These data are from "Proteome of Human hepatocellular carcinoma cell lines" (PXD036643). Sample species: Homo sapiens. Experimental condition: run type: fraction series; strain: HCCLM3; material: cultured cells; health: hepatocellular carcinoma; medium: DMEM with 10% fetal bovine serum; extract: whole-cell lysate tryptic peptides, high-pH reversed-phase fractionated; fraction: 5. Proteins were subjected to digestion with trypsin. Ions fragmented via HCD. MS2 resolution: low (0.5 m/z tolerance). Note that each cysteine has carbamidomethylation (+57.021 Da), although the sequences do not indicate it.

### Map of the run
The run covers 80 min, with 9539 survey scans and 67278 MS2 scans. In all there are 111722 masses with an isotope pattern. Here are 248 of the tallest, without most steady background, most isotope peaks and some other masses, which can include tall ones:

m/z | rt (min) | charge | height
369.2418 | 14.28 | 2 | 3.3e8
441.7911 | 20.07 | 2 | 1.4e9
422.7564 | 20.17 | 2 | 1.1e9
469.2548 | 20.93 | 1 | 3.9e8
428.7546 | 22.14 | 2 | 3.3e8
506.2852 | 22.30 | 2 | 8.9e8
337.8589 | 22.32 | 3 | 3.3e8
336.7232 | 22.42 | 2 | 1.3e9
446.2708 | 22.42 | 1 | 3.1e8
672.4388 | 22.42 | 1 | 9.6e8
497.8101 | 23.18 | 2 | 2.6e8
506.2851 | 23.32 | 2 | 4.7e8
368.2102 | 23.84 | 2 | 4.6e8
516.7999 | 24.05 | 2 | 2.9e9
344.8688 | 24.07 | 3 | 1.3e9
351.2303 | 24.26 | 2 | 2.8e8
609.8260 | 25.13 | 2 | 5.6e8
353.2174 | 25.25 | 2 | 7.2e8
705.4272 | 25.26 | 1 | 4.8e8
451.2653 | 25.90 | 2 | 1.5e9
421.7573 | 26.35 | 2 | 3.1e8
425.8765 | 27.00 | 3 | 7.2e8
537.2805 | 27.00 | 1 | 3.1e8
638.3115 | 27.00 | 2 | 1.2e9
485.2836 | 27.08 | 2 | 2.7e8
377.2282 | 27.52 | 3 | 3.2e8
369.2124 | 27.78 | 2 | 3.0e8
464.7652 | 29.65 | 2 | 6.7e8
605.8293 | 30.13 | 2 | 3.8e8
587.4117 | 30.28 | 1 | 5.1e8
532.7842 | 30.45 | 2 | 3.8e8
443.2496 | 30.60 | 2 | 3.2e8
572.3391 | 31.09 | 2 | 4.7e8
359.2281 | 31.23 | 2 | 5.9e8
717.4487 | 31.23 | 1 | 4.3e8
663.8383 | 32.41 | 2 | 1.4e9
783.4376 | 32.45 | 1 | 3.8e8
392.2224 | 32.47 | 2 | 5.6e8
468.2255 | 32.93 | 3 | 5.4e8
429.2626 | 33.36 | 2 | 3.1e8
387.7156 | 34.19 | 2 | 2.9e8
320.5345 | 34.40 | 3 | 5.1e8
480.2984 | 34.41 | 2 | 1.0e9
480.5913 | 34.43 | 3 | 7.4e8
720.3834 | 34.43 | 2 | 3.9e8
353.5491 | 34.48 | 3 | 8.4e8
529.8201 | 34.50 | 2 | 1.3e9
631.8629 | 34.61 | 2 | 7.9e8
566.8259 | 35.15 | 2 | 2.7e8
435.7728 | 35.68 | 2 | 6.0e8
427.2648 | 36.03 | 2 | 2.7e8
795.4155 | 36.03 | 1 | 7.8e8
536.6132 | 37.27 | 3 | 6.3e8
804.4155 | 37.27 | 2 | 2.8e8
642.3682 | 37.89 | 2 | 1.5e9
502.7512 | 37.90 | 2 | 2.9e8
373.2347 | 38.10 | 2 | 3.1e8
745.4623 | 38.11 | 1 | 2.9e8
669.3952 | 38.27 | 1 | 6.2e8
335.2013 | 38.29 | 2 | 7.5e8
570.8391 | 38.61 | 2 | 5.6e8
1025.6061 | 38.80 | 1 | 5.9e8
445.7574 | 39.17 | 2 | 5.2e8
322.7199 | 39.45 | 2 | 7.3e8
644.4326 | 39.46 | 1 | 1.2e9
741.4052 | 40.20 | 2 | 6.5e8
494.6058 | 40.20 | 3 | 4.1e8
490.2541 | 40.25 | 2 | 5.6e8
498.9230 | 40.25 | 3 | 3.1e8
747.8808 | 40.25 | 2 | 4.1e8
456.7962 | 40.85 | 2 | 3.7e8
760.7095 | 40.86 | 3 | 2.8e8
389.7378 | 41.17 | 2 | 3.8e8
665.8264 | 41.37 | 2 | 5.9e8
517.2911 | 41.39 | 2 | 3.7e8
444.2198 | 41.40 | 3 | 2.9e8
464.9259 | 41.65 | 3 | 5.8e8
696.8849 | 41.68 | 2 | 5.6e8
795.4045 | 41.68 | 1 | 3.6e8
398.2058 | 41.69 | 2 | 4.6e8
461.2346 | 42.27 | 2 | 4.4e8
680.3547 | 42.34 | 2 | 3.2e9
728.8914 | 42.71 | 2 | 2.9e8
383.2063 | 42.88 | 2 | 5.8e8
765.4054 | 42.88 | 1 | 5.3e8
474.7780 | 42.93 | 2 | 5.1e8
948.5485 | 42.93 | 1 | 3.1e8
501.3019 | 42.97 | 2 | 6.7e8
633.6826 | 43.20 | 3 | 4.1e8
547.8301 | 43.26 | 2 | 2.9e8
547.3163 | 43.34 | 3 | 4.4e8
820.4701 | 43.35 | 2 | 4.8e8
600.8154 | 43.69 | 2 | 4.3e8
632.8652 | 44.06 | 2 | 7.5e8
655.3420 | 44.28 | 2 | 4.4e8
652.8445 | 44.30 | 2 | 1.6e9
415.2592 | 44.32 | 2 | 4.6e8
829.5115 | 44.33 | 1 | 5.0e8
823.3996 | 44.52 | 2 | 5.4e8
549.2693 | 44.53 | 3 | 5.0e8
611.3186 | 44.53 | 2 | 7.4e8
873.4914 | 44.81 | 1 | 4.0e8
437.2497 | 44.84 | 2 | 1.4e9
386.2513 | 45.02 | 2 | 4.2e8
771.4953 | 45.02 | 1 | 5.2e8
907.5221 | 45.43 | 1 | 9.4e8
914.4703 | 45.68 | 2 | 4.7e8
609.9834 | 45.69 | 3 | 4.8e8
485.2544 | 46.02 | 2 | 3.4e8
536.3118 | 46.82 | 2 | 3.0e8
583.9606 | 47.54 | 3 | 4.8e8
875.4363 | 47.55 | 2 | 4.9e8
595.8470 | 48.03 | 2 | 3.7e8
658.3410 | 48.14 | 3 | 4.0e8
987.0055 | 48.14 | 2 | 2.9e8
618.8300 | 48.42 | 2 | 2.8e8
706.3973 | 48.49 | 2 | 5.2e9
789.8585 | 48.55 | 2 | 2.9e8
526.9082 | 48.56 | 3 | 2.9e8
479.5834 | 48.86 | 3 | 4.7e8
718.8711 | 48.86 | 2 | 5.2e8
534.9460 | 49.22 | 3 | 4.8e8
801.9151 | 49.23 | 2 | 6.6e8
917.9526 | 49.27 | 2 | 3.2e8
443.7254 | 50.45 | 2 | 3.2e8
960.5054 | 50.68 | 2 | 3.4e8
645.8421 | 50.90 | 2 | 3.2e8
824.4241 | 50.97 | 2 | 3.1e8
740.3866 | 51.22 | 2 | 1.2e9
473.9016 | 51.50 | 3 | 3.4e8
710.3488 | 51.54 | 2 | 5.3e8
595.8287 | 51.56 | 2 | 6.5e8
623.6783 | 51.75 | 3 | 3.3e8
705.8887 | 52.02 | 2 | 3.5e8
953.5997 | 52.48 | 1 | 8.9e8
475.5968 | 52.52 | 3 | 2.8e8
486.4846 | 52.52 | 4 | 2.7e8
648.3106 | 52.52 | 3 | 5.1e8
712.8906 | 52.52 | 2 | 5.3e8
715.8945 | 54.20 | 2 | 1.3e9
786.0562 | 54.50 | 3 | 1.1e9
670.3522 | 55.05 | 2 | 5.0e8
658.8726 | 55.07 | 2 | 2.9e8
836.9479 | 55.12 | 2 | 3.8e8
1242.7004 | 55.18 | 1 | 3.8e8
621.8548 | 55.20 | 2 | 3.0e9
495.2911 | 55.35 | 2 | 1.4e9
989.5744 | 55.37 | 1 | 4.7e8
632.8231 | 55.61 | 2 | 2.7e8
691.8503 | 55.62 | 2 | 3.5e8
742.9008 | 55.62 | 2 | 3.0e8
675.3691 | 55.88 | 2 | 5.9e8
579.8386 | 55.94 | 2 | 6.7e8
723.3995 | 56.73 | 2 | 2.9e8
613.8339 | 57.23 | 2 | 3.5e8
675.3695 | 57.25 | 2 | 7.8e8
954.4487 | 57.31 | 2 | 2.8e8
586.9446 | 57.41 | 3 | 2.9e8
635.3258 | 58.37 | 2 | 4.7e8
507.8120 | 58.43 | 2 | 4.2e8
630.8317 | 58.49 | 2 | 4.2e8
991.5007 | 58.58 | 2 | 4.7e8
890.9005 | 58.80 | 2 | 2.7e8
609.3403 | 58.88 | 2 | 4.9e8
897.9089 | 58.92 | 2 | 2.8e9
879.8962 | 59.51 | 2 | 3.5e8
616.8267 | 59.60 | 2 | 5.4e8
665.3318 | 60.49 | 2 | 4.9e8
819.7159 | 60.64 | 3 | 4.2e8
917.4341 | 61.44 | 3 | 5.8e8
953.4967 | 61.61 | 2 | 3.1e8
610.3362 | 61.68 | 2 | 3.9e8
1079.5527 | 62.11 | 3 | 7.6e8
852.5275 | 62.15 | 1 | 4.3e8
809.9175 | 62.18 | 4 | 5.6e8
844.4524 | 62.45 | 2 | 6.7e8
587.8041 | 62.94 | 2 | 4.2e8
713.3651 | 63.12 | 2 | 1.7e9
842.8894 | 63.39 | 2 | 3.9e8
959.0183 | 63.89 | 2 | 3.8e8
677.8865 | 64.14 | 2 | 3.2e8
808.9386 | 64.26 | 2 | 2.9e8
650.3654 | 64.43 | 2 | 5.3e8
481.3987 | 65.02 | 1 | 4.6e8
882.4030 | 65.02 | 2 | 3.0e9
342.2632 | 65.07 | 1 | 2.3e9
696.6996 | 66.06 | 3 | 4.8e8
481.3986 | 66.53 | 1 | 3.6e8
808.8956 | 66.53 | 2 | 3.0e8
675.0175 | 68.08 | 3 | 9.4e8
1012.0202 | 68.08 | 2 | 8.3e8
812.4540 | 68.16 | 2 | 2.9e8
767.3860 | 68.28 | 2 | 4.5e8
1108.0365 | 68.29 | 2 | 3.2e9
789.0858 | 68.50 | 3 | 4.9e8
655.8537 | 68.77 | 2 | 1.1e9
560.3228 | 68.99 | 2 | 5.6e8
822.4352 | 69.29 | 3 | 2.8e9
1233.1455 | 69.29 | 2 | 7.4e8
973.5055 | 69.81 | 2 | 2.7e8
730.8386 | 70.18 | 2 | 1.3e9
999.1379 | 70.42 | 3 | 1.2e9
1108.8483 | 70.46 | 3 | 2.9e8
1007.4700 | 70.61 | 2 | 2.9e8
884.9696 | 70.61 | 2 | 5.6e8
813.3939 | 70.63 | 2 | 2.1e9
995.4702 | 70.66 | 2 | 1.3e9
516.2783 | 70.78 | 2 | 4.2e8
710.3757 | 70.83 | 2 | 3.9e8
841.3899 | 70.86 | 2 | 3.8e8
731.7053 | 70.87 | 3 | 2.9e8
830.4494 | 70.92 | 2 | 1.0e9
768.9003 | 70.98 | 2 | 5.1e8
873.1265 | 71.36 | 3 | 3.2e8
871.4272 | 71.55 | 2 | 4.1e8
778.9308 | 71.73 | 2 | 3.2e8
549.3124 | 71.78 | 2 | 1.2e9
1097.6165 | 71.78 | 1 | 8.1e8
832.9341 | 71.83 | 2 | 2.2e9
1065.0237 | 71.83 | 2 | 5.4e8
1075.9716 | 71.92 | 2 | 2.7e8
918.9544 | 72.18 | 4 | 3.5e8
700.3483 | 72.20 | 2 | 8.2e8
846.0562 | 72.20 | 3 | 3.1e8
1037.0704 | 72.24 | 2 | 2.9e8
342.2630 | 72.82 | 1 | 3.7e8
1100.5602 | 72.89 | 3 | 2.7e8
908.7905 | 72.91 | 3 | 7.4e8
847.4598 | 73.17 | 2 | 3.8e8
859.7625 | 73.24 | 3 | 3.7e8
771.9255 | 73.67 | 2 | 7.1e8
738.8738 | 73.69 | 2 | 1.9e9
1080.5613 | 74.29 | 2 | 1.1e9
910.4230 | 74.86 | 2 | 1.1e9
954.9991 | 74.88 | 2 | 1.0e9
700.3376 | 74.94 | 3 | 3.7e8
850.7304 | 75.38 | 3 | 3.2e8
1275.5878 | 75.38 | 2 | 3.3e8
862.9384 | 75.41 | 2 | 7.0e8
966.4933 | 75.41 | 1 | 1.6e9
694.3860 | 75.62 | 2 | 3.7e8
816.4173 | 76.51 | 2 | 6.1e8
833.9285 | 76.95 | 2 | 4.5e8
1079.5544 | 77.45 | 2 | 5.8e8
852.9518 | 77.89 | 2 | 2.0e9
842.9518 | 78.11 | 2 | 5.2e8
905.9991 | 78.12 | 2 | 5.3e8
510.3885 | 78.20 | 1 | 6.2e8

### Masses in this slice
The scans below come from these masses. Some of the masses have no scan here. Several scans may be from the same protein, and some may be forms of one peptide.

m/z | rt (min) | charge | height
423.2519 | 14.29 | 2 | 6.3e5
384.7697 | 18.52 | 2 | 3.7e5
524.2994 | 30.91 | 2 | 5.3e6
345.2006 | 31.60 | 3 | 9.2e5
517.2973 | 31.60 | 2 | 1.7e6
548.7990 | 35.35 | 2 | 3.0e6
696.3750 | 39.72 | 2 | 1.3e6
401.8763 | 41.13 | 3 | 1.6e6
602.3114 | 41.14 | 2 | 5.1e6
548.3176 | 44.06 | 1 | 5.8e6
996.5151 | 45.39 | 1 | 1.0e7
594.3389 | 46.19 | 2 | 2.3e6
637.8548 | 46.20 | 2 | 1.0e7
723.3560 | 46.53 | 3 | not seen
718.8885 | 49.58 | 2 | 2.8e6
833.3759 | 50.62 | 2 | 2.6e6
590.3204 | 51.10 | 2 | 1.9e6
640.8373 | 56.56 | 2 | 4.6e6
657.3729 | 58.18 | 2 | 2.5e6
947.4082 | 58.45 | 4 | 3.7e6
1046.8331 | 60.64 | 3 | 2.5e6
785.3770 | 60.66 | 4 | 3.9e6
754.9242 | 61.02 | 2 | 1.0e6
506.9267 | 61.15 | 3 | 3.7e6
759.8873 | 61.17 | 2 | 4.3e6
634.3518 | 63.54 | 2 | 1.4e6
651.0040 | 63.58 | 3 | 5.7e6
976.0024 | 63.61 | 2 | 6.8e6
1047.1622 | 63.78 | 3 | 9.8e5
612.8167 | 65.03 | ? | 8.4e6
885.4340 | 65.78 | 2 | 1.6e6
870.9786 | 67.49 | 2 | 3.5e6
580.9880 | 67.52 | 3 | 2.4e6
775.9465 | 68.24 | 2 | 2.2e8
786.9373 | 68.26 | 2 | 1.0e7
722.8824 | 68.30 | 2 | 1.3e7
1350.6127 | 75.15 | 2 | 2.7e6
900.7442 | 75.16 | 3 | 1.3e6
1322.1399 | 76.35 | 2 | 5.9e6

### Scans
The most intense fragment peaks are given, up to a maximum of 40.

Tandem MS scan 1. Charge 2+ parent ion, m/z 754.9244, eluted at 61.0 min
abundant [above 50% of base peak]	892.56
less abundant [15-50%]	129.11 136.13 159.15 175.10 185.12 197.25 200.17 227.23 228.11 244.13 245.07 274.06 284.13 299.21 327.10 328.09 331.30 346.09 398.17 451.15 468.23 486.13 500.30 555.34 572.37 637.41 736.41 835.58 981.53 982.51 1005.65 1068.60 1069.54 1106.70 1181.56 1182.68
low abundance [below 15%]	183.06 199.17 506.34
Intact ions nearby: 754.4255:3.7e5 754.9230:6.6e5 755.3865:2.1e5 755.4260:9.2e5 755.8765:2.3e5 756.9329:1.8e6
Annotation: [(175.10, "y1 +R"), (500.30, "y4 +LVL"), (637.41, "y5 +H"), (736.41, "y6 +V"), (835.58, "y7 +V"), (892.56, "y8 +G"), (1005.65, "y9 +I"), (1106.70, "y10 +T"), (159.15, "b2 +SA"), (274.06, "b3 +D"), (486.13, "b5-H2O")]
Putative peptide: SADETIGVVHLVLR
P(correct): 99%
From: E3 ubiquitin-protein ligase RNF213 (RNF213, Q63HN8)

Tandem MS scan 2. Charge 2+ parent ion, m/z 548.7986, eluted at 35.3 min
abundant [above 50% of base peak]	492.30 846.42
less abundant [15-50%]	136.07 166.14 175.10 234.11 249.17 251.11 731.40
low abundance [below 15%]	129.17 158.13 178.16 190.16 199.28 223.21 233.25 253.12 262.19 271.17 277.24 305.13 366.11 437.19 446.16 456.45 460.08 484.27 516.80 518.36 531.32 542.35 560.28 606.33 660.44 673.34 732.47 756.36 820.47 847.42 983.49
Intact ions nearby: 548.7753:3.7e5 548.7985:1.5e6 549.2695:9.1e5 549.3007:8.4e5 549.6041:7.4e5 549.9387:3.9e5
Annotation: [(175.10, "y1 +R"), (660.44, "y5"), (731.40, "y6 +A"), (846.42, "y7 +D"), (983.49, "y8 +H"), (492.30, "y8 2+"), (251.11, "b2 +LH"), (366.11, "b3 +D"), (437.19, "b4 +A"), (158.13, "y1-NH3"), (271.17, "y2-NH3"), (233.25, "b2-H2O"), (234.11, "b2-NH3"), (223.21, "a2"), (732.47, "y6 13C"), (847.42, "y7 13C")]
Putative peptide: LHDALCVIR
P(correct): 50%
Other possibilities: IHDALCVIR - 50%
The I/L forms fit the peaks equally well.
From: T-complex protein 1 subunit delta (CCT4, P50991) (or a close relative)

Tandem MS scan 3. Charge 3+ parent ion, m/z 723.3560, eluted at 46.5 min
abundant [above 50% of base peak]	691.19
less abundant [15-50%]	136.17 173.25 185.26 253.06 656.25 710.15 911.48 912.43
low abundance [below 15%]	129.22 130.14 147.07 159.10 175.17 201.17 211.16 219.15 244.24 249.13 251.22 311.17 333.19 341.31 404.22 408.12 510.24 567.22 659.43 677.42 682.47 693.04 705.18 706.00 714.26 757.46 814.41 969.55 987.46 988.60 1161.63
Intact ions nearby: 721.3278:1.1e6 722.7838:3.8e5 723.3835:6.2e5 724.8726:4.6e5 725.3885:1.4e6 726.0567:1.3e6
Annotation: [(147.07, "y1 +K"), (333.19, "y3 +AD"), (404.22, "y4 +A"), (567.22, "y5 +Y"), (341.31, "y6 2+ +N"), (969.55, "y9 +SNS"), (201.17, "b2 +SL"), (656.25, "b6"), (244.24, "y2-H2O"), (173.25, "a2"), (136.17, "imm. Y")]
Putative peptide: SLDPSRPVTFVSNSNYAADK
P(correct): 90%
From: Beta-glucuronidase (GUSB, P08236)

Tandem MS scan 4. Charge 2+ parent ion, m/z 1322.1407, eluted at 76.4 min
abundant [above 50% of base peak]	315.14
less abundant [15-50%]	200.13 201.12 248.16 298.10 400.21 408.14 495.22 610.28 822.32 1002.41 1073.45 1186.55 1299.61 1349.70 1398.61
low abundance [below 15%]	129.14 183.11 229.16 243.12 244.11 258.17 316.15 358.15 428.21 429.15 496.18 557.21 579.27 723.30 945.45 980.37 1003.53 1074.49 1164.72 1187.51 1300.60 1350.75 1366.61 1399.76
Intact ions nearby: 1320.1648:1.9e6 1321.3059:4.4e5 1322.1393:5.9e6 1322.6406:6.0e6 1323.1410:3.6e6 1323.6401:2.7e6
Annotation: none
Putative peptide: unknown

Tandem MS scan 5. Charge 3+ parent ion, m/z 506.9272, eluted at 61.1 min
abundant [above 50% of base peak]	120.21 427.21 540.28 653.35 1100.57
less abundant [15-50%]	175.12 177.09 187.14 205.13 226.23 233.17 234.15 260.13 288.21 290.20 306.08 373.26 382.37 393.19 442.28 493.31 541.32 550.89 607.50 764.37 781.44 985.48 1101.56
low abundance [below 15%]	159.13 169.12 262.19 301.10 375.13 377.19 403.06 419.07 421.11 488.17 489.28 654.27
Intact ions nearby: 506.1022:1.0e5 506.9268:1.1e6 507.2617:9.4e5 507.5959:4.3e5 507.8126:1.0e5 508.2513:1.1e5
Annotation: [(175.12, "y1 +R"), (290.20, "y2 +D"), (427.21, "y3 +H"), (540.28, "y4 +L"), (653.35, "y5 +I"), (781.44, "y6 +Q"), (985.48, "y8 +GF"), (493.31, "y8 2+"), (1100.57, "y9 +N(+0.98)"), (550.89, "y9 2+"), (607.50, "y10 2+ +L"), (205.13, "b2 +FG"), (306.08, "b3 +T"), (764.37, "y6-NH3"), (382.37, "y6-H2O 2+"), (187.14, "b2-H2O"), (288.21, "b3-H2O"), (177.09, "a2"), (120.21, "imm. F"), (541.32, "y4 13C"), (654.27, "y5 13C"), (1101.56, "y9 13C")]
Putative peptide: FGTLN(+0.98)GFQILHDR
P(correct): 99%
From: Ubiquitin carboxyl-terminal hydrolase 9X (USP9X, Q93008) (or a close relative)

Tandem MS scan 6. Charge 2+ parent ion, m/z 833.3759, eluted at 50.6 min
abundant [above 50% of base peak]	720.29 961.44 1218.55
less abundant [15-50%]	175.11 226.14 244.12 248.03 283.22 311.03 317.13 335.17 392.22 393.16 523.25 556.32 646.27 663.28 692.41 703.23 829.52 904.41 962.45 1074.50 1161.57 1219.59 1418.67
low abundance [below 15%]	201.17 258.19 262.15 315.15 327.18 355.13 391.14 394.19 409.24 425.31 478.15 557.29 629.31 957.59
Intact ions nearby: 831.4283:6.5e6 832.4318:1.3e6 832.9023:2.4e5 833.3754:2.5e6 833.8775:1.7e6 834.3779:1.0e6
Annotation: [(175.11, "y1 +R"), (663.28, "y5"), (720.29, "y6 +G"), (904.41, "y8 +AL"), (961.44, "y9 +G"), (1074.50, "y10 +L"), (1161.57, "y11 +S"), (1218.55, "y12 +G"), (1418.67, "y14 +SL"), (248.03, "b2 +SC"), (478.15, "y3-NH3"), (646.27, "y5-NH3"), (703.23, "y6-NH3"), (317.13, "b3-H2O or y2-H2O"), (335.17, "y2 or b3"), (962.45, "y9 13C"), (1219.59, "y12 13C")]
Putative peptide: SCSLGSLGALGPACCR
P(correct): 99%
From: RISC-loading complex subunit TARBP2 (TARBP2, Q15633)

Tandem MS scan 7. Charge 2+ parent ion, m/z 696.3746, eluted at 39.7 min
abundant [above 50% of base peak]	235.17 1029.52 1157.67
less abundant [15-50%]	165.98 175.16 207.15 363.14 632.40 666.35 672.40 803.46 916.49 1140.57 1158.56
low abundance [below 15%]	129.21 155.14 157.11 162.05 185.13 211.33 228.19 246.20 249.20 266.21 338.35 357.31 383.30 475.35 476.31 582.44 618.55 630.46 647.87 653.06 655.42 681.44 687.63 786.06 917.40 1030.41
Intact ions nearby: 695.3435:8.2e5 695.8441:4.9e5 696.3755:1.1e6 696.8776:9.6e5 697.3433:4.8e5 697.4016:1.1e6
Annotation: [(175.16, "y1 +R"), (672.40, "y6"), (803.46, "y7 +M"), (916.49, "y8 +I"), (1029.52, "y9 +I"), (1157.67, "y10 +Q"), (647.87, "y11 2+ +H"), (235.17, "b2 +PH"), (363.14, "b3 +Q"), (476.31, "b4 +I"), (157.11, "y1-H2O"), (655.42, "y6-NH3"), (1140.57, "y10-NH3"), (207.15, "a2"), (687.63, "parent-H2O 2+"), (917.40, "y8 13C"), (1030.41, "y9 13C"), (1158.56, "y10 13C")]
Putative peptide: PHQIIMSPAIER
P(correct): 70%
Other possibilities: PHQIIMPSAIER - 20%
Different peptides fit this precursor.

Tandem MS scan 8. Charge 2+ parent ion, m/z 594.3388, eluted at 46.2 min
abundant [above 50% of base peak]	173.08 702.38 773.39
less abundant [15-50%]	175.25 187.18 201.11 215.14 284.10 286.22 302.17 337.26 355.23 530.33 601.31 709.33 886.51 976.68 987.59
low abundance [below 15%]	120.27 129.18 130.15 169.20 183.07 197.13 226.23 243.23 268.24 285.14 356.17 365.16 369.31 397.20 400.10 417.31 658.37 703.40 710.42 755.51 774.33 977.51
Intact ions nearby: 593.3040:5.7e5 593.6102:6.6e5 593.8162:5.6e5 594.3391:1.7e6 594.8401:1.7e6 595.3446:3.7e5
Annotation: [(175.25, "y1 +R"), (417.31, "y3 +NQ"), (530.33, "y4 +I"), (601.31, "y5 +A"), (702.38, "y6 +T"), (773.39, "y7 +A"), (886.51, "y8 +L"), (987.59, "y9 +T"), (201.11, "b2 +SL"), (302.17, "b3 +T"), (658.37, "b7"), (286.22, "y2-NH3"), (400.10, "y3-NH3"), (755.51, "y7-H2O"), (183.07, "b2-H2O"), (284.10, "b3-H2O"), (397.20, "b4-H2O"), (173.08, "a2"), (703.40, "y6 13C"), (774.33, "y7 13C")]
Putative peptide: SLTLATAINQR
P(correct): 99%
From: E3 ubiquitin-protein ligase RNF213 (RNF213, Q63HN8)

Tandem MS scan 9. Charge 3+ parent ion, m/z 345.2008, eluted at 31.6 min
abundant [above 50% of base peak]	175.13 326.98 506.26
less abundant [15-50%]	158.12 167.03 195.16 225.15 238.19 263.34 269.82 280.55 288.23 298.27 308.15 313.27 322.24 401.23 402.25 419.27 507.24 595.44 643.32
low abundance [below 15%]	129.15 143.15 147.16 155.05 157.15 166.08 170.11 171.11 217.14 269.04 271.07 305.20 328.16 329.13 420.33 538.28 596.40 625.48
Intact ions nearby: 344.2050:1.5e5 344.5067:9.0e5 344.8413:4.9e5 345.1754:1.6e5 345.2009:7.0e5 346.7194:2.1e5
Annotation: [(175.13, "y1 +R"), (288.23, "y2 +L"), (401.23, "y3 +L"), (538.28, "y4 +H"), (269.82, "y4 2+"), (595.44, "y5 +G"), (298.27, "y5 2+"), (157.15, "y1-H2O"), (158.12, "y1-NH3"), (596.40, "y5 13C")]
Putative peptide: NNLPGHLLR
P(correct): 99%
From: Nuclear pore complex protein Nup107 (NUP107, P57740)

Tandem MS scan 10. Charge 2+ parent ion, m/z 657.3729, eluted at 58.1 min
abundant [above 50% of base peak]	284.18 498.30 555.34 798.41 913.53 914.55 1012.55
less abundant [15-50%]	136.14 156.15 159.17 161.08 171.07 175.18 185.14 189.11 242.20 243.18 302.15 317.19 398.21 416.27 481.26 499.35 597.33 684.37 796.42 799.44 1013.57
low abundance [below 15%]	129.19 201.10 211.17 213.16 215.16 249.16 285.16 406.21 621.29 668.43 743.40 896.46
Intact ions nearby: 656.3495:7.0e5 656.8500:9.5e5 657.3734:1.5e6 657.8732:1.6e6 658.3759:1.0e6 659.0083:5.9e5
Annotation: [(175.18, "y1 +R"), (498.30, "y4 +PLL"), (597.33, "y5 +V"), (684.37, "y6 +S"), (798.41, "y7 +N"), (913.53, "y8 +D"), (1012.55, "y9 +V"), (189.11, "b2 +TS"), (302.15, "b3 +L"), (481.26, "y4-NH3"), (171.07, "b2-H2O"), (284.18, "b3-H2O"), (161.08, "a2"), (896.46, "y8-NH3 or b9-NH3"), (499.35, "y4 13C"), (799.44, "y7 13C"), (914.55, "y8 13C"), (1013.57, "y9 13C")]
Putative peptide: TSLVDNSVPLLR
P(correct): 99%
From: E3 ubiquitin-protein ligase RNF213 (RNF213, Q63HN8)

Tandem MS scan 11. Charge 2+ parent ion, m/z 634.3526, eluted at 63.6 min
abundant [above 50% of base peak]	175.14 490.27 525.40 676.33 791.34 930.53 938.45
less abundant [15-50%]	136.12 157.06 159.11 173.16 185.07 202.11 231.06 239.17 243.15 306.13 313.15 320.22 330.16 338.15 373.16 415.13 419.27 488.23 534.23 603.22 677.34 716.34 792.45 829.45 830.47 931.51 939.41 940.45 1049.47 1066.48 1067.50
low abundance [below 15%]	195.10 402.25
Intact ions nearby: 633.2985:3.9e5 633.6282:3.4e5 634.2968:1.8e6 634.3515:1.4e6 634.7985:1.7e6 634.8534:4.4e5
Annotation: [(175.14, "y1 +R"), (488.23, "y4 +ALE"), (603.22, "y5 +D"), (716.34, "y6 +L"), (829.45, "y7 +L"), (415.13, "y7 2+"), (930.53, "y8 +T"), (338.15, "b3 +SIH"), (157.06, "y1-H2O"), (1049.47, "y9-H2O"), (320.22, "b3-H2O"), (173.16, "a2"), (534.23, "b5-H2O or y9 2+"), (830.47, "y7 13C"), (931.51, "y8 13C")]
Putative peptide: SIHTLLDALER
P(correct): 99%
From: Tumor necrosis factor receptor superfamily member 10A (TNFRSF10A, O00220)

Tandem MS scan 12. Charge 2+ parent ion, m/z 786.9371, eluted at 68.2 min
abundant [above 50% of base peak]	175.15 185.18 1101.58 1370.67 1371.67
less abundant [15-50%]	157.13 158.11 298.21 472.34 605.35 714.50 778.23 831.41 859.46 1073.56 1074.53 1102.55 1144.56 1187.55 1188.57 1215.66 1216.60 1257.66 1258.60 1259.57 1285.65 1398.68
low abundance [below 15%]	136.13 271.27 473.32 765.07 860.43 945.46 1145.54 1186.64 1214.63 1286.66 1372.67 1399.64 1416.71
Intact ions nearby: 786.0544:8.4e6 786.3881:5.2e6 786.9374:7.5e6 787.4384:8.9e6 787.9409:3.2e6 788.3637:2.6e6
Annotation: [(175.15, "y1 +R"), (472.34, "y4 +LAL"), (714.50, "y6 +IE"), (185.18, "b2 +AL"), (298.21, "b3 +I"), (859.46, "b10"), (1101.58, "b12 +IE"), (1214.63, "b13 +L"), (1285.65, "b14 +A"), (1398.68, "b15 +L"), (271.27, "y2-NH3"), (945.46, "y8-NH3"), (157.13, "a2"), (831.41, "a10"), (1073.56, "y10-NH3 or a12"), (1186.64, "y12-H2O or a13"), (1257.66, "y13-H2O or a14"), (778.23, "parent-H2O 2+"), (473.32, "y4 13C"), (860.43, "b10 13C"), (1102.55, "b12 13C"), (1286.66, "b14 13C"), (1399.64, "b15 13C")]
Putative peptide: ALIAGGGAPEIELALR with a sodium ion in place of a proton (+21.982 Da) (unlocalised)
P(correct): 40%
From: T-complex protein 1 subunit delta (CCT4, P50991), if the peptide is right

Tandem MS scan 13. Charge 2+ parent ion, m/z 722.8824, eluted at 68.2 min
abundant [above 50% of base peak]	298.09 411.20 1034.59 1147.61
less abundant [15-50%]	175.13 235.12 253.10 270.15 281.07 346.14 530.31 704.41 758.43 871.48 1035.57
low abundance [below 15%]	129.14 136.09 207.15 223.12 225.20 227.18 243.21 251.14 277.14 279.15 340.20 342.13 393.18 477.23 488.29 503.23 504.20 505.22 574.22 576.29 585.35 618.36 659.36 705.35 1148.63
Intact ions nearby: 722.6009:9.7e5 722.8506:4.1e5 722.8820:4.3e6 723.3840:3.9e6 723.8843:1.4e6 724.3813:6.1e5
Annotation: [(175.13, "y1 +R"), (530.31, "y4 +ILE"), (659.36, "y5 +E"), (758.43, "y6 +V"), (871.48, "y7 +I"), (1034.59, "y8 +Y"), (1147.61, "y9 +L"), (298.09, "b2 +CH"), (411.20, "b3 +L"), (574.22, "b4 +Y"), (393.18, "b3-H2O"), (270.15, "a2"), (136.09, "imm. Y"), (1035.57, "y8 13C"), (1148.63, "y9 13C")]
Putative peptide: CHLYIVEILER
P(correct): 99%
From: E3 ubiquitin-protein ligase RNF213 (RNF213, Q63HN8)

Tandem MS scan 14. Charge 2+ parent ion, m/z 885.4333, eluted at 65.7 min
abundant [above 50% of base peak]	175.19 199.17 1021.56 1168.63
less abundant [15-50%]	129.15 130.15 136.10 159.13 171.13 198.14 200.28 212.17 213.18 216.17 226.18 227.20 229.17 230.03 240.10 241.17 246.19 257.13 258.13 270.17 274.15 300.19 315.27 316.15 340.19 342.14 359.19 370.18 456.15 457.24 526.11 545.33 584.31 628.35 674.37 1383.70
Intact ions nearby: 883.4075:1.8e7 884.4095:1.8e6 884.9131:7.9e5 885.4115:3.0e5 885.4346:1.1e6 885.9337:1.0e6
Annotation: [(175.19, "y1 +R"), (246.19, "y2 +A"), (545.33, "y4 +WL"), (674.37, "y5 +E"), (1021.56, "y8 +HPL"), (1168.63, "y9 +F"), (1383.70, "y11 +SQ"), (258.13, "b2 +QE"), (229.17, "y2-NH3"), (240.10, "b2-H2O"), (241.17, "b2-NH3"), (370.18, "b3-NH3"), (456.15, "b4-H2O"), (584.31, "b5-H2O"), (230.03, "a2"), (359.19, "a3 or y3"), (159.13, "imm. W")]
Putative peptide: QEESQFHPLEWLAR
P(correct): 99%
From: E3 ubiquitin-protein ligase RNF213 (RNF213, Q63HN8)

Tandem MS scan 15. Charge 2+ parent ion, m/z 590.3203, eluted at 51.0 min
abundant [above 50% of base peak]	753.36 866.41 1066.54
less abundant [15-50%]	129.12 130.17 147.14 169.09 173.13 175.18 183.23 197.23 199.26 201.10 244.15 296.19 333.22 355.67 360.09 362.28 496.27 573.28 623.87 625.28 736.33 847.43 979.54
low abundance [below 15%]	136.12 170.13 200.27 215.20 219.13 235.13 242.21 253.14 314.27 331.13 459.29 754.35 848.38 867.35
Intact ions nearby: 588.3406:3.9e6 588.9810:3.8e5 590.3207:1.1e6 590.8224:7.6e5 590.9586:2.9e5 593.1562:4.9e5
Annotation: [(175.18, "y1 +R"), (333.22, "y3 +GT"), (496.27, "y4 +Y"), (625.28, "y5 +E"), (753.36, "y6 +Q"), (866.41, "y7 +L"), (979.54, "y8 +L"), (1066.54, "y9 +S"), (201.10, "b2 +IS"), (314.27, "b3 +L"), (847.43, "b7"), (736.33, "y6-NH3"), (183.23, "b2-H2O"), (296.19, "b3-H2O"), (173.13, "a2"), (136.12, "imm. Y"), (754.35, "y6 13C"), (867.35, "y7 13C")]
Putative peptide: ISLLQEYGTR
P(correct): 99%
From: RISC-loading complex subunit TARBP2 (TARBP2, Q15633)

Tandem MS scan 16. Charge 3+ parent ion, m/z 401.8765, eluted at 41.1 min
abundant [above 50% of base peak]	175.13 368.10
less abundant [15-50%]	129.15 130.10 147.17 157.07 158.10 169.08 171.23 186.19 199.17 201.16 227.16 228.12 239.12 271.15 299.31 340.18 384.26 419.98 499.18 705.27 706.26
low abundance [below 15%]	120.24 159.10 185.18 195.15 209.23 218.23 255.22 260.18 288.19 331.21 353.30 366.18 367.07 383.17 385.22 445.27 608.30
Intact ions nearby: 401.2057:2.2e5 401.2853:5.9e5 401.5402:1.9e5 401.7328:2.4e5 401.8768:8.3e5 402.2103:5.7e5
Annotation: [(147.17, "y1 +K"), (260.18, "y2 +I"), (331.21, "y3 +A"), (445.27, "y4 +N"), (353.30, "y6 2+ +FI"), (239.12, "b2 +TH"), (368.10, "b3 +E"), (499.18, "b4 +M"), (340.18, "a3")]
Putative peptide: THEMFINAIK
P(correct): 99%
From: Brefeldin A-inhibited guanine nucleotide-exchange protein 2 (ARFGEF2, Q9Y6D5)

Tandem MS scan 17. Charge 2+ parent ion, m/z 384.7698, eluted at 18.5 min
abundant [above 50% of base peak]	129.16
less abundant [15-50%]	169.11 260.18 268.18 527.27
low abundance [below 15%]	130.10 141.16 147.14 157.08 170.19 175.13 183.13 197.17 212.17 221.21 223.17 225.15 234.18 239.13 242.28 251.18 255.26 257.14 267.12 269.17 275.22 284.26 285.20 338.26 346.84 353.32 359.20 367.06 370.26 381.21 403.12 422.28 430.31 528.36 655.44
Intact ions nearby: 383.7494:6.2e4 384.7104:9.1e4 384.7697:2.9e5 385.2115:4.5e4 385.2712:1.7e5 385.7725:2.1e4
Annotation: [(147.14, "y1 +K"), (260.18, "y2 +I"), (359.20, "y3 +V"), (430.31, "y4 +A"), (527.27, "y5 +P"), (655.44, "y6 +K"), (129.16, "y1-H2O"), (225.15, "b2-NH3"), (528.36, "y5 13C")]
Putative peptide: IKPAVIK
P(correct): 50%
Other possibilities: IKPAVLK - 50%
The I/L forms fit the peaks equally well.
From: NEDD4-binding protein 2 (N4BP2, Q86UW6) (or a close relative)

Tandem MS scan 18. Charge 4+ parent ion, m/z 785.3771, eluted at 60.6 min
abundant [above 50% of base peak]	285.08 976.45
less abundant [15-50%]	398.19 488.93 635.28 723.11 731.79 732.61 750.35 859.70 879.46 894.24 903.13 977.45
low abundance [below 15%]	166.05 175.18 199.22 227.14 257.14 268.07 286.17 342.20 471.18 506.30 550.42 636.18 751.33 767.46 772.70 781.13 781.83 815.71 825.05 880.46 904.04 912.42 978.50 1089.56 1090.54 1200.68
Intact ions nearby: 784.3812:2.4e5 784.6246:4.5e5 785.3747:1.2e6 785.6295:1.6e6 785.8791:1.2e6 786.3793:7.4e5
Annotation: [(175.18, "y1 +R"), (506.30, "y4 +LFA"), (635.28, "y5 +E"), (750.35, "y6 +D"), (879.46, "y7 +E"), (976.45, "y8 +P"), (488.93, "y8 2+"), (1089.56, "y9 +L"), (285.08, "b2 +FH"), (398.19, "b3 +I"), (731.79, "b12 2+"), (781.83, "b13 2+ +V"), (825.05, "b14 2+ +S"), (550.42, "b14 3+"), (1200.68, "y10-NH3"), (268.07, "b2-NH3"), (903.13, "b16-H2O 2+"), (257.14, "a2"), (636.18, "y5 13C"), (751.33, "y6 13C"), (880.46, "y7 13C"), (977.45, "y8 13C"), (1090.54, "y9 13C")]
Putative peptide: FHIYNGTRPCESVSSSVQLPEDELFAR
P(correct): 99%
From: Ubiquitin carboxyl-terminal hydrolase 9X (USP9X, Q93008)

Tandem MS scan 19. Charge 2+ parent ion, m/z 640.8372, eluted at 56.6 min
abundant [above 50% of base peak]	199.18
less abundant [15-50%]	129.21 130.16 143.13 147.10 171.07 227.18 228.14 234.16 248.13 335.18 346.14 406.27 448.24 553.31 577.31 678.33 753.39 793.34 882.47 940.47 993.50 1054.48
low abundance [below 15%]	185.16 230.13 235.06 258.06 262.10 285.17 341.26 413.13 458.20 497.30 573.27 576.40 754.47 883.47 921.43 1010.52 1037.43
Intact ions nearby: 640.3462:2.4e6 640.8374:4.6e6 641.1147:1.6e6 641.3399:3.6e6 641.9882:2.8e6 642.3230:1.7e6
Annotation: [(147.10, "y1 +K"), (248.13, "y2 +T"), (335.18, "y3 +S"), (448.24, "y4 +L"), (577.31, "y5 +E"), (678.33, "y6 +T"), (793.34, "y7 +D"), (940.47, "y8 +F"), (1054.48, "y9 +N"), (227.18, "b2 +LL"), (341.26, "b3 +N"), (230.13, "y2-H2O"), (1037.43, "y9-NH3"), (199.18, "a2")]
Putative peptide: LLNFDTELSTK
P(correct): 99%
From: E3 ubiquitin-protein ligase RNF213 (RNF213, Q63HN8)

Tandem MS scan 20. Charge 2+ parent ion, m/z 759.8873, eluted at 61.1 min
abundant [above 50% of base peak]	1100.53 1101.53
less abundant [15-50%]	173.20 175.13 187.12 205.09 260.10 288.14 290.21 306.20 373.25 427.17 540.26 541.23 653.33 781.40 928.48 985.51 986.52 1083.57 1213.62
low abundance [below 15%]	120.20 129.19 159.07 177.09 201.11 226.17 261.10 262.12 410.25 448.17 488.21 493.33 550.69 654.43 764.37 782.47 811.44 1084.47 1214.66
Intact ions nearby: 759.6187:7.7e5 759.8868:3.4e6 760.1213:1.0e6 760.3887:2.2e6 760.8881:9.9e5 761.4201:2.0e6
The same neutral mass as scan 5, in a different charge state and at about the same time. The peaks in common include scan 5's y3, y4, y5, y6, y8, y8 2+, y9 and y9 2+.
Annotation: [(175.13, "y1 +R"), (290.21, "y2 +D"), (427.17, "y3 +H"), (540.26, "y4 +L"), (653.33, "y5 +I"), (781.40, "y6 +Q"), (928.48, "y7 +F"), (985.51, "y8 +G"), (493.33, "y8 2+"), (1100.53, "y9 +N(+0.98)"), (550.69, "y9 2+"), (1213.62, "y10 +L"), (205.09, "b2 +FG"), (306.20, "b3 +T"), (410.25, "y3-NH3"), (764.37, "y6-NH3"), (1083.57, "y9-NH3"), (187.12, "b2-H2O"), (288.14, "b3-H2O"), (177.09, "a2"), (541.23, "y4 13C"), (654.43, "y5 13C"), (782.47, "y6 13C"), (986.52, "y8 13C"), (1084.47, "y9-NH3 13C"), (1101.53, "y9 13C"), (1214.66, "y10 13C")]
Putative peptide: FGTLN(+0.98)GFQILHDR
P(correct): 99%
From: Ubiquitin carboxyl-terminal hydrolase 9X (USP9X, Q93008) (or a close relative)

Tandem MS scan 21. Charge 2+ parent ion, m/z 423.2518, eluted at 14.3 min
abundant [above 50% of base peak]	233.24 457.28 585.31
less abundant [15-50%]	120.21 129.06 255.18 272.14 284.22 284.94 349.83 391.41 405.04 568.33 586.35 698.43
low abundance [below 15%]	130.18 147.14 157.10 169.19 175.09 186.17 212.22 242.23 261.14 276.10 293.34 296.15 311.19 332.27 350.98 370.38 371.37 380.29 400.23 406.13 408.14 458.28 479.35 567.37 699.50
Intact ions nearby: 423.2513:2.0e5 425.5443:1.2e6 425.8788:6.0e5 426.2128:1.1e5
Annotation: [(175.09, "y1 +R"), (272.14, "y2 +P"), (400.23, "y3 +K"), (457.28, "y4 +G"), (585.31, "y5 +Q"), (293.34, "y5 2+"), (698.43, "y6 +L"), (349.83, "y6 2+"), (261.14, "b2 +FL"), (157.10, "y1-H2O"), (255.18, "y2-NH3"), (568.33, "y5-NH3"), (233.24, "a2"), (458.28, "y4 13C"), (586.35, "y5 13C"), (699.50, "y6 13C")]
Putative peptide: FLQGKPR
P(correct): 99%
From: E3 ubiquitin-protein ligase RNF213 (RNF213, Q63HN8)

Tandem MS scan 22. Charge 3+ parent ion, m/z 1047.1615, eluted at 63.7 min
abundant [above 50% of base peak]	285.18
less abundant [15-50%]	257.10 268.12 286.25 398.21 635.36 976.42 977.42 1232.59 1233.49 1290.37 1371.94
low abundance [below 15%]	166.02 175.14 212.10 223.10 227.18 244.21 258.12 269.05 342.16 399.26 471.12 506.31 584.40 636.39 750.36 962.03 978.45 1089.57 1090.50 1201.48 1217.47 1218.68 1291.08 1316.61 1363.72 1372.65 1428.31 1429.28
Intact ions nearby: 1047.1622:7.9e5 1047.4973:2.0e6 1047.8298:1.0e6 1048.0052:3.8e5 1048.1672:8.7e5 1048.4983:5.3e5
Annotation: [(175.14, "y1 +R"), (506.31, "y4 +LFA"), (635.36, "y5 +E"), (750.36, "y6 +D"), (976.42, "y8 +PE"), (1089.57, "y9 +L"), (1217.47, "y10 +Q"), (1316.61, "y11 +V"), (1232.59, "y22 2+"), (1290.37, "y23 2+ +N(+0.98)"), (1371.94, "y24 2+ +Y"), (1428.31, "y25 2+ +I"), (285.18, "b2 +FH"), (398.21, "b3 +I"), (962.03, "b17 2+"), (268.12, "b2-NH3"), (257.10, "a2"), (399.26, "b3 13C"), (636.39, "y5 13C"), (977.42, "y8 13C"), (1090.50, "y9 13C")]
Putative peptide: FHIYN(+0.98)GTRPCESVSSSVQLPEDELFAR
P(correct): 40%
From: Ubiquitin carboxyl-terminal hydrolase 9X (USP9X, Q93008), if the peptide is right

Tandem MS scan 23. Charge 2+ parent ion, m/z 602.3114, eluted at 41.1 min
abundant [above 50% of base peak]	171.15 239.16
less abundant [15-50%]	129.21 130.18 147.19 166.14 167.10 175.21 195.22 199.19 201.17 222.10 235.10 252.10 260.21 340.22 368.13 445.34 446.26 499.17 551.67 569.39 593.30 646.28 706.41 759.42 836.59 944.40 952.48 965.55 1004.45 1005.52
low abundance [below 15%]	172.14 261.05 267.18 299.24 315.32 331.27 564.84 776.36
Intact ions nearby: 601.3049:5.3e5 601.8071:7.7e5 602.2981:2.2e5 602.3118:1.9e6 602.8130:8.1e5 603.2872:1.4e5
The same neutral mass as scan 16, at another charge and at about the same time. Recurring here: scan 16's b2, b3, b4, y1, y2, y3 and y4.
Annotation: [(147.19, "y1 +K"), (260.21, "y2 +I"), (331.27, "y3 +A"), (445.34, "y4 +N"), (836.59, "y7 +MFI"), (965.55, "y8 +E"), (239.16, "b2 +TH"), (368.13, "b3 +E"), (499.17, "b4 +M"), (646.28, "b5 +F"), (759.42, "b6 +I"), (944.40, "b8 +NA"), (129.21, "y1-H2O"), (130.18, "y1-NH3"), (340.22, "a3"), (593.30, "parent-H2O 2+")]
Putative peptide: THEMFINAIK
P(correct): 99%
From: Brefeldin A-inhibited guanine nucleotide-exchange protein 2 (ARFGEF2, Q9Y6D5)

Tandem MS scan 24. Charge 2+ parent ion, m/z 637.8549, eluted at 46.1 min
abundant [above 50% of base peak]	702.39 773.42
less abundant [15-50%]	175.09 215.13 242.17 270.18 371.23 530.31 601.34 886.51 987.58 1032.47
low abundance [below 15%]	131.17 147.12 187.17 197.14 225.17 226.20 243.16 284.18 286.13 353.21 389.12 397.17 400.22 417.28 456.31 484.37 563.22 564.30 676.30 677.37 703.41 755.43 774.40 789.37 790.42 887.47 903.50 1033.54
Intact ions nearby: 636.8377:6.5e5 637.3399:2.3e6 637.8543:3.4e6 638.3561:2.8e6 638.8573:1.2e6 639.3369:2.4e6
Compared with scan 8, this peptide measures about 87.03 Da heavier. The two peak together, so the shorter may have broken off the longer in the ion source. Shared peaks include that scan's y3, y4, y5, y6, y7, y8 and y9. Moved by the same mass: scan 8's b3 to 389.12 (b4 here).
Annotation: [(417.28, "y3 +NQR"), (530.31, "y4 +I"), (601.34, "y5 +A"), (702.39, "y6 +T"), (773.42, "y7 +A"), (886.51, "y8 +L"), (987.58, "y9 +T"), (389.12, "b4"), (286.13, "y2-NH3"), (400.22, "y3-NH3"), (755.43, "y7-H2O"), (270.18, "b3-H2O"), (371.23, "b4-H2O"), (484.37, "b5-H2O"), (147.12, "a2"), (175.09, "b2 or y1"), (703.41, "y6 13C"), (774.40, "y7 13C"), (887.47, "y8 13C")]
Putative peptide: SSLTLATAINQR
P(correct): 99%
From: E3 ubiquitin-protein ligase RNF213 (RNF213, Q63HN8)

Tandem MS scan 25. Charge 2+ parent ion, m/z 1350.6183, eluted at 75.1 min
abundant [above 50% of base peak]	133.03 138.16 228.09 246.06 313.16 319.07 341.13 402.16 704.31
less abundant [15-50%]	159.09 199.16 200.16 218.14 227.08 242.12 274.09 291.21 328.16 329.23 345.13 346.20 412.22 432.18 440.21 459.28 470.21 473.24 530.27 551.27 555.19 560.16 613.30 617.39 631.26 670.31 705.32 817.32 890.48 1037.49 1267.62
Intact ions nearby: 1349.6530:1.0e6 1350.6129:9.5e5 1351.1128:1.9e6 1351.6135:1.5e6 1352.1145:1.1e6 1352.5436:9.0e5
Annotation: [(218.14, "y2 +AK"), (346.20, "y3 +Q"), (459.28, "y4 +L"), (530.27, "y5 +A"), (617.39, "y6 +S"), (704.31, "y7 +S"), (890.48, "y8 +W"), (1037.49, "y9 +F"), (1267.62, "y11 +DD"), (319.07, "b3 +SAC"), (432.18, "b4 +L"), (560.16, "b5 +Q"), (631.26, "b6 +A"), (200.16, "y2-H2O"), (328.16, "y3-H2O"), (613.30, "b6-H2O"), (291.21, "a3"), (705.32, "y7 13C")]
Putative peptide: SACLQAFSEPENVDDFWSSALQAK
P(correct): 99%
From: Ubiquitin carboxyl-terminal hydrolase 13 (USP13, Q92995)

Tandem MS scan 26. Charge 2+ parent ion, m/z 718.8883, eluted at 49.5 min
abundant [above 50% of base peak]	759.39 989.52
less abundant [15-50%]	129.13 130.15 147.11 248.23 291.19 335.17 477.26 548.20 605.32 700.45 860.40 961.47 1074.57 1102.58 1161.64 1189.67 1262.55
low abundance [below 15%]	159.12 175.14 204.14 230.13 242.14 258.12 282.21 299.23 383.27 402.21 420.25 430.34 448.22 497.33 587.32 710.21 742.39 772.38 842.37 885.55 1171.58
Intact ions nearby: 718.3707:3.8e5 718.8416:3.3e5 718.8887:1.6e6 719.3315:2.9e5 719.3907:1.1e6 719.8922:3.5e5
Against scan 19, the neutral mass is about 156.10 Da heavier. Shared peaks include scan 19's y1, y2, y3 and y4. Moved by the same mass: that scan's b2 to 383.27 (b3 here), b3 to 497.33 (b4 here).
Annotation: [(147.11, "y1 +K"), (248.23, "y2 +T"), (335.17, "y3 +S"), (448.22, "y4 +L"), (383.27, "b3 +RLL"), (497.33, "b4 +N"), (759.39, "b6 +FD"), (860.40, "b7 +T"), (989.52, "b8 +E"), (1102.58, "b9 +L"), (1189.67, "b10 +S"), (230.13, "y2-H2O"), (430.34, "y4-H2O"), (742.39, "b6-NH3"), (842.37, "b7-H2O"), (1171.58, "b10-H2O"), (129.13, "a1"), (242.14, "a2"), (961.47, "a8"), (1074.57, "a9"), (1161.64, "a10"), (710.21, "parent-H2O 2+")]
Putative peptide: RLLNFDTELSTK
P(correct): 99%
From: E3 ubiquitin-protein ligase RNF213 (RNF213, Q63HN8)

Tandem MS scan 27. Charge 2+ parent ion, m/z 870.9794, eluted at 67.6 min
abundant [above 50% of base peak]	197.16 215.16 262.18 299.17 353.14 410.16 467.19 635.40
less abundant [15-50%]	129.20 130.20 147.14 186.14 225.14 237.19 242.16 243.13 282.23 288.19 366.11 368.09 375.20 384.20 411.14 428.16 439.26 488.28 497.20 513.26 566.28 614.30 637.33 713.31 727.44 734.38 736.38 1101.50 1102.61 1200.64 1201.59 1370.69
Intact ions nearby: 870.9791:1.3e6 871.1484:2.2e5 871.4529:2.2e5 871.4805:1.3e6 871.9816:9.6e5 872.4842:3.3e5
Annotation: [(147.14, "y1 +K"), (262.18, "y2 +D"), (375.20, "y3 +L"), (488.28, "y4 +L"), (635.40, "y5 +F"), (734.38, "y6 +V"), (1101.50, "y9 +TEH"), (1200.64, "y10 +V"), (1370.69, "y12 +GL"), (243.13, "b2 +EL"), (428.16, "b4 +QG"), (225.14, "b2-H2O"), (353.14, "b3-H2O"), (410.16, "b4-H2O"), (215.16, "a2"), (513.26, "a5"), (713.31, "a7"), (1102.61, "y9 13C"), (1201.59, "y10 13C")]
Putative peptide: ELQGLVTEHVFLLDK
P(correct): 99%
From: E3 ubiquitin-protein ligase RNF213 (RNF213, Q63HN8)

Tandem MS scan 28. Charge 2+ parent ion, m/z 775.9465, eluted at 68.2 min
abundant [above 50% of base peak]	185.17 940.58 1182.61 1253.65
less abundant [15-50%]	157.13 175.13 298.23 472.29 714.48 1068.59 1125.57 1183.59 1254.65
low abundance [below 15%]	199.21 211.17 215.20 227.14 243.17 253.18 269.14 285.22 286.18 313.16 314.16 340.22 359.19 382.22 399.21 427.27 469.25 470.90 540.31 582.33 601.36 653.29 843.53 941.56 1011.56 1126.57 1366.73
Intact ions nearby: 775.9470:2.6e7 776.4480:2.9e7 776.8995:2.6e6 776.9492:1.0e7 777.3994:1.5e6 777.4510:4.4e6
Annotation: [(175.13, "y1 +R"), (359.19, "y3 +AL"), (472.29, "y4 +L"), (601.36, "y5 +E"), (714.48, "y6 +I"), (843.53, "y7 +E"), (940.58, "y8 +P"), (470.90, "y8 2+"), (1011.56, "y9 +A"), (1068.59, "y10 +G"), (1125.57, "y11 +G"), (1182.61, "y12 +G"), (1253.65, "y13 +A"), (1366.73, "y14 +I"), (185.17, "b2 +AL"), (298.23, "b3 +I"), (540.31, "b7"), (157.13, "a2"), (941.56, "y8 13C"), (1126.57, "y11 13C"), (1183.59, "y12 13C"), (1254.65, "y13 13C")]
Putative peptide: ALIAGGGAPEIELALR
P(correct): 99%
From: T-complex protein 1 subunit delta (CCT4, P50991)

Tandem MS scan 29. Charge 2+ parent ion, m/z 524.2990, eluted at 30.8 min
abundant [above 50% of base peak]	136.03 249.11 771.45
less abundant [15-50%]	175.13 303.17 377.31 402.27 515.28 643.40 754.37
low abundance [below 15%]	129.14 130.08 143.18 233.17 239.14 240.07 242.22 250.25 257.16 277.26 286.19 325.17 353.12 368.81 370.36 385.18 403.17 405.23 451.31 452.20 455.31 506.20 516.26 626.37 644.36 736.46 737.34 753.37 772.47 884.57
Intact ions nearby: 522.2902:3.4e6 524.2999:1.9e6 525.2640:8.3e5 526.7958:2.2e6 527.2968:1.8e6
Annotation: [(175.13, "y1 +R"), (303.17, "y2 +Q"), (402.27, "y3 +V"), (643.40, "y5 +QI"), (771.45, "y6 +Q"), (884.57, "y7 +I"), (277.26, "b2 +YI"), (405.23, "b3 +Q"), (286.19, "y2-NH3"), (385.18, "y3-NH3"), (626.37, "y5-NH3"), (754.37, "y6-NH3"), (249.11, "a2"), (377.31, "a3"), (403.17, "y3 13C"), (644.36, "y5 13C"), (772.47, "y6 13C")]
Putative peptide: YIQQIVQR
P(correct): 99%
From: E3 ubiquitin-protein ligase RNF213 (RNF213, Q63HN8)

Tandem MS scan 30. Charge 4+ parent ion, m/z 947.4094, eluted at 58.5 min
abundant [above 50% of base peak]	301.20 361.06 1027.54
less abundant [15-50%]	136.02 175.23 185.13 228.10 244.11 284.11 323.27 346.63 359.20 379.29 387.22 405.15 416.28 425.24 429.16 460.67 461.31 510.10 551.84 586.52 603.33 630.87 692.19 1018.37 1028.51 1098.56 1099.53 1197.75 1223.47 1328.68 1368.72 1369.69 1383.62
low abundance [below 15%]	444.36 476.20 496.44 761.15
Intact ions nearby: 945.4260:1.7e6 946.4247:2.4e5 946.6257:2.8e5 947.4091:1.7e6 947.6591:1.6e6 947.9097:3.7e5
Annotation: [(175.23, "y1 +R"), (361.06, "y2 +W"), (476.20, "y3 +D"), (1223.47, "y10"), (1383.62, "y11 +C"), (761.15, "y12 2+ +H"), (301.20, "b2 +YH"), (429.16, "b3 +Q"), (425.24, "b7 2+"), (460.67, "b8 2+ or y7 2+"), (136.02, "imm. Y")]
Putative peptide: YHQPGHEAVTSAVDQLQQEFHCCGSNNSQDWR at M+1
P(correct): 90%
From: CD151 antigen (CD151, P48509)

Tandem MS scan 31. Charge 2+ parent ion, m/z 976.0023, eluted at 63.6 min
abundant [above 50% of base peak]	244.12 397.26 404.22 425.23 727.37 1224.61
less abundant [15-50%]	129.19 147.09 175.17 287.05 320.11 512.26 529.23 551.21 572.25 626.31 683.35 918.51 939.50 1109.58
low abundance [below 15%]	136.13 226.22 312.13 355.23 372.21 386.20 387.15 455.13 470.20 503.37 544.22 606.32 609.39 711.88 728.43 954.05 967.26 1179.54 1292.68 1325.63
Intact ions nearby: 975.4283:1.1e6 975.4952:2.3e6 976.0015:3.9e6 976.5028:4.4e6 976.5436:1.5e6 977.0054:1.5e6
Annotation: [(175.17, "y1 +R"), (626.31, "y5"), (727.37, "y6 +T"), (939.50, "y8 +PD"), (470.20, "y8 2+"), (918.51, "y16 2+"), (287.05, "b3 +DGN"), (1109.58, "b10"), (1224.61, "b11 +D"), (1325.63, "b12 +T"), (609.39, "y5-NH3"), (1179.54, "y10-NH3"), (1292.68, "y11-NH3"), (372.21, "a4"), (512.26, "y4-NH3 or b5-NH3"), (529.23, "b5 or y4"), (711.88, "y12 2+ or b13 2+"), (967.26, "parent-H2O 2+"), (728.43, "y6 13C")]
Putative peptide: DGNLELLTRPDTPPWAR
P(correct): 99%
From: E3 ubiquitin-protein ligase RNF213 (RNF213, Q63HN8)

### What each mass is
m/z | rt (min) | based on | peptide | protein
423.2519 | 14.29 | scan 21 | FLQGKPR | RNF213
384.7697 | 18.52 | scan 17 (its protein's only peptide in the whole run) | IKPAVIK (I or L uncertain) | N4BP2 (or a close relative) (rests on one peptide)
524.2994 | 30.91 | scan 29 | YIQQIVQR | RNF213
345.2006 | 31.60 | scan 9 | NNLPGHLLR | NUP107
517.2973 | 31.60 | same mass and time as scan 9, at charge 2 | NNLPGHLLR | NUP107
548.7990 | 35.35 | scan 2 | LHDALCVIR (I or L uncertain) | CCT4 (or a close relative)
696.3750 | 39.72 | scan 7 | PHQIIMSPAIER (uncertain) | -
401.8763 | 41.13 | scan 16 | THEMFINAIK | ARFGEF2
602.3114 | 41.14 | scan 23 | THEMFINAIK | ARFGEF2
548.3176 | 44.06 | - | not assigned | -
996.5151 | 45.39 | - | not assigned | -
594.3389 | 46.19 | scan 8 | SLTLATAINQR | RNF213
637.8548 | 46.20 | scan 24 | SSLTLATAINQR | RNF213
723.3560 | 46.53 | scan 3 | SLDPSRPVTFVSNSNYAADK | GUSB
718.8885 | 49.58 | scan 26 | RLLNFDTELSTK | RNF213
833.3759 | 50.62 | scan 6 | SCSLGSLGALGPACCR | TARBP2
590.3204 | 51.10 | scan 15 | ISLLQEYGTR | TARBP2
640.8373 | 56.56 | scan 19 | LLNFDTELSTK | RNF213
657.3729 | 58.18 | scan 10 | TSLVDNSVPLLR | RNF213
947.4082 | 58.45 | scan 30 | YHQPGHEAVTSAVDQLQQEFHCCGSNNSQDWR at M+1 | CD151
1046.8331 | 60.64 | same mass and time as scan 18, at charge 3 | FHIYNGTRPCESVSSSVQLPEDELFAR | USP9X
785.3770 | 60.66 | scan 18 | FHIYNGTRPCESVSSSVQLPEDELFAR | USP9X
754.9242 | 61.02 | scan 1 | SADETIGVVHLVLR | RNF213
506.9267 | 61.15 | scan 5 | FGTLN(+0.98)GFQILHDR | USP9X (or a close relative)
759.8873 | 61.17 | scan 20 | FGTLN(+0.98)GFQILHDR | USP9X (or a close relative)
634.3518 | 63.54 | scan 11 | SIHTLLDALER | TNFRSF10A
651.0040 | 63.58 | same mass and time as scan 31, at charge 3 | DGNLELLTRPDTPPWAR | RNF213
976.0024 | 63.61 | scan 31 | DGNLELLTRPDTPPWAR | RNF213
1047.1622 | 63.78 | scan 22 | FHIYN(+0.98)GTRPCESVSSSVQLPEDELFAR (only a guess) | USP9X, if the peptide is right
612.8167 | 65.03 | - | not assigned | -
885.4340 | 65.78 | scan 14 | QEESQFHPLEWLAR | RNF213
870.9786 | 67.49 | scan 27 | ELQGLVTEHVFLLDK | RNF213
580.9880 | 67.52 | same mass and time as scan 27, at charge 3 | ELQGLVTEHVFLLDK | RNF213
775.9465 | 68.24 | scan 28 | ALIAGGGAPEIELALR | CCT4
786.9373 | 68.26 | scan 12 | ALIAGGGAPEIELALR with a sodium ion in place of a proton (+21.982 Da) (unlocalised) (only a guess) | CCT4, if the peptide is right
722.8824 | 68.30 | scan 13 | CHLYIVEILER | RNF213
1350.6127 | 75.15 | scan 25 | SACLQAFSEPENVDDFWSSALQAK | USP13
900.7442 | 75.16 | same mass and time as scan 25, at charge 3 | SACLQAFSEPENVDDFWSSALQAK | USP13
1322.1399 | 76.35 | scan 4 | not assigned | -

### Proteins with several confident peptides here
- Scans 1, 8, 10, 13, 14, 19, 21, 24, 26, 27, 29 and 31: 12 peptides of E3 ubiquitin-protein ligase RNF213 (RNF213, Q63HN8). These scans cover residues 1532-1543, 2092-2102, 2593-2600, 3593-3606, 3646-3662, 3943-3957, 4420-4431, 4634-4647, 4660-4671 and 4964-4970 of its 5207 residues.
- Scans 2 and 28: 2 peptides of T-complex protein 1 subunit delta (CCT4, P50991). These scans cover residues 405-413 and 420-435 of its 539 residues. 1 of the peptides could also come from a close relative. Scan 12 may belong here too.
- Scans 5, 18 and 20: 2 peptides of Ubiquitin carboxyl-terminal hydrolase 9X (USP9X, Q93008). These scans cover residues 184-210 and 228-240 of its 2554 residues. 1 of the peptides could also come from a close relative. Scan 22 may belong here too.
- Scans 6 and 15: 2 peptides of RISC-loading complex subunit TARBP2 (TARBP2, Q15633). These scans cover residues 32-41 and 281-296 of its 366 residues.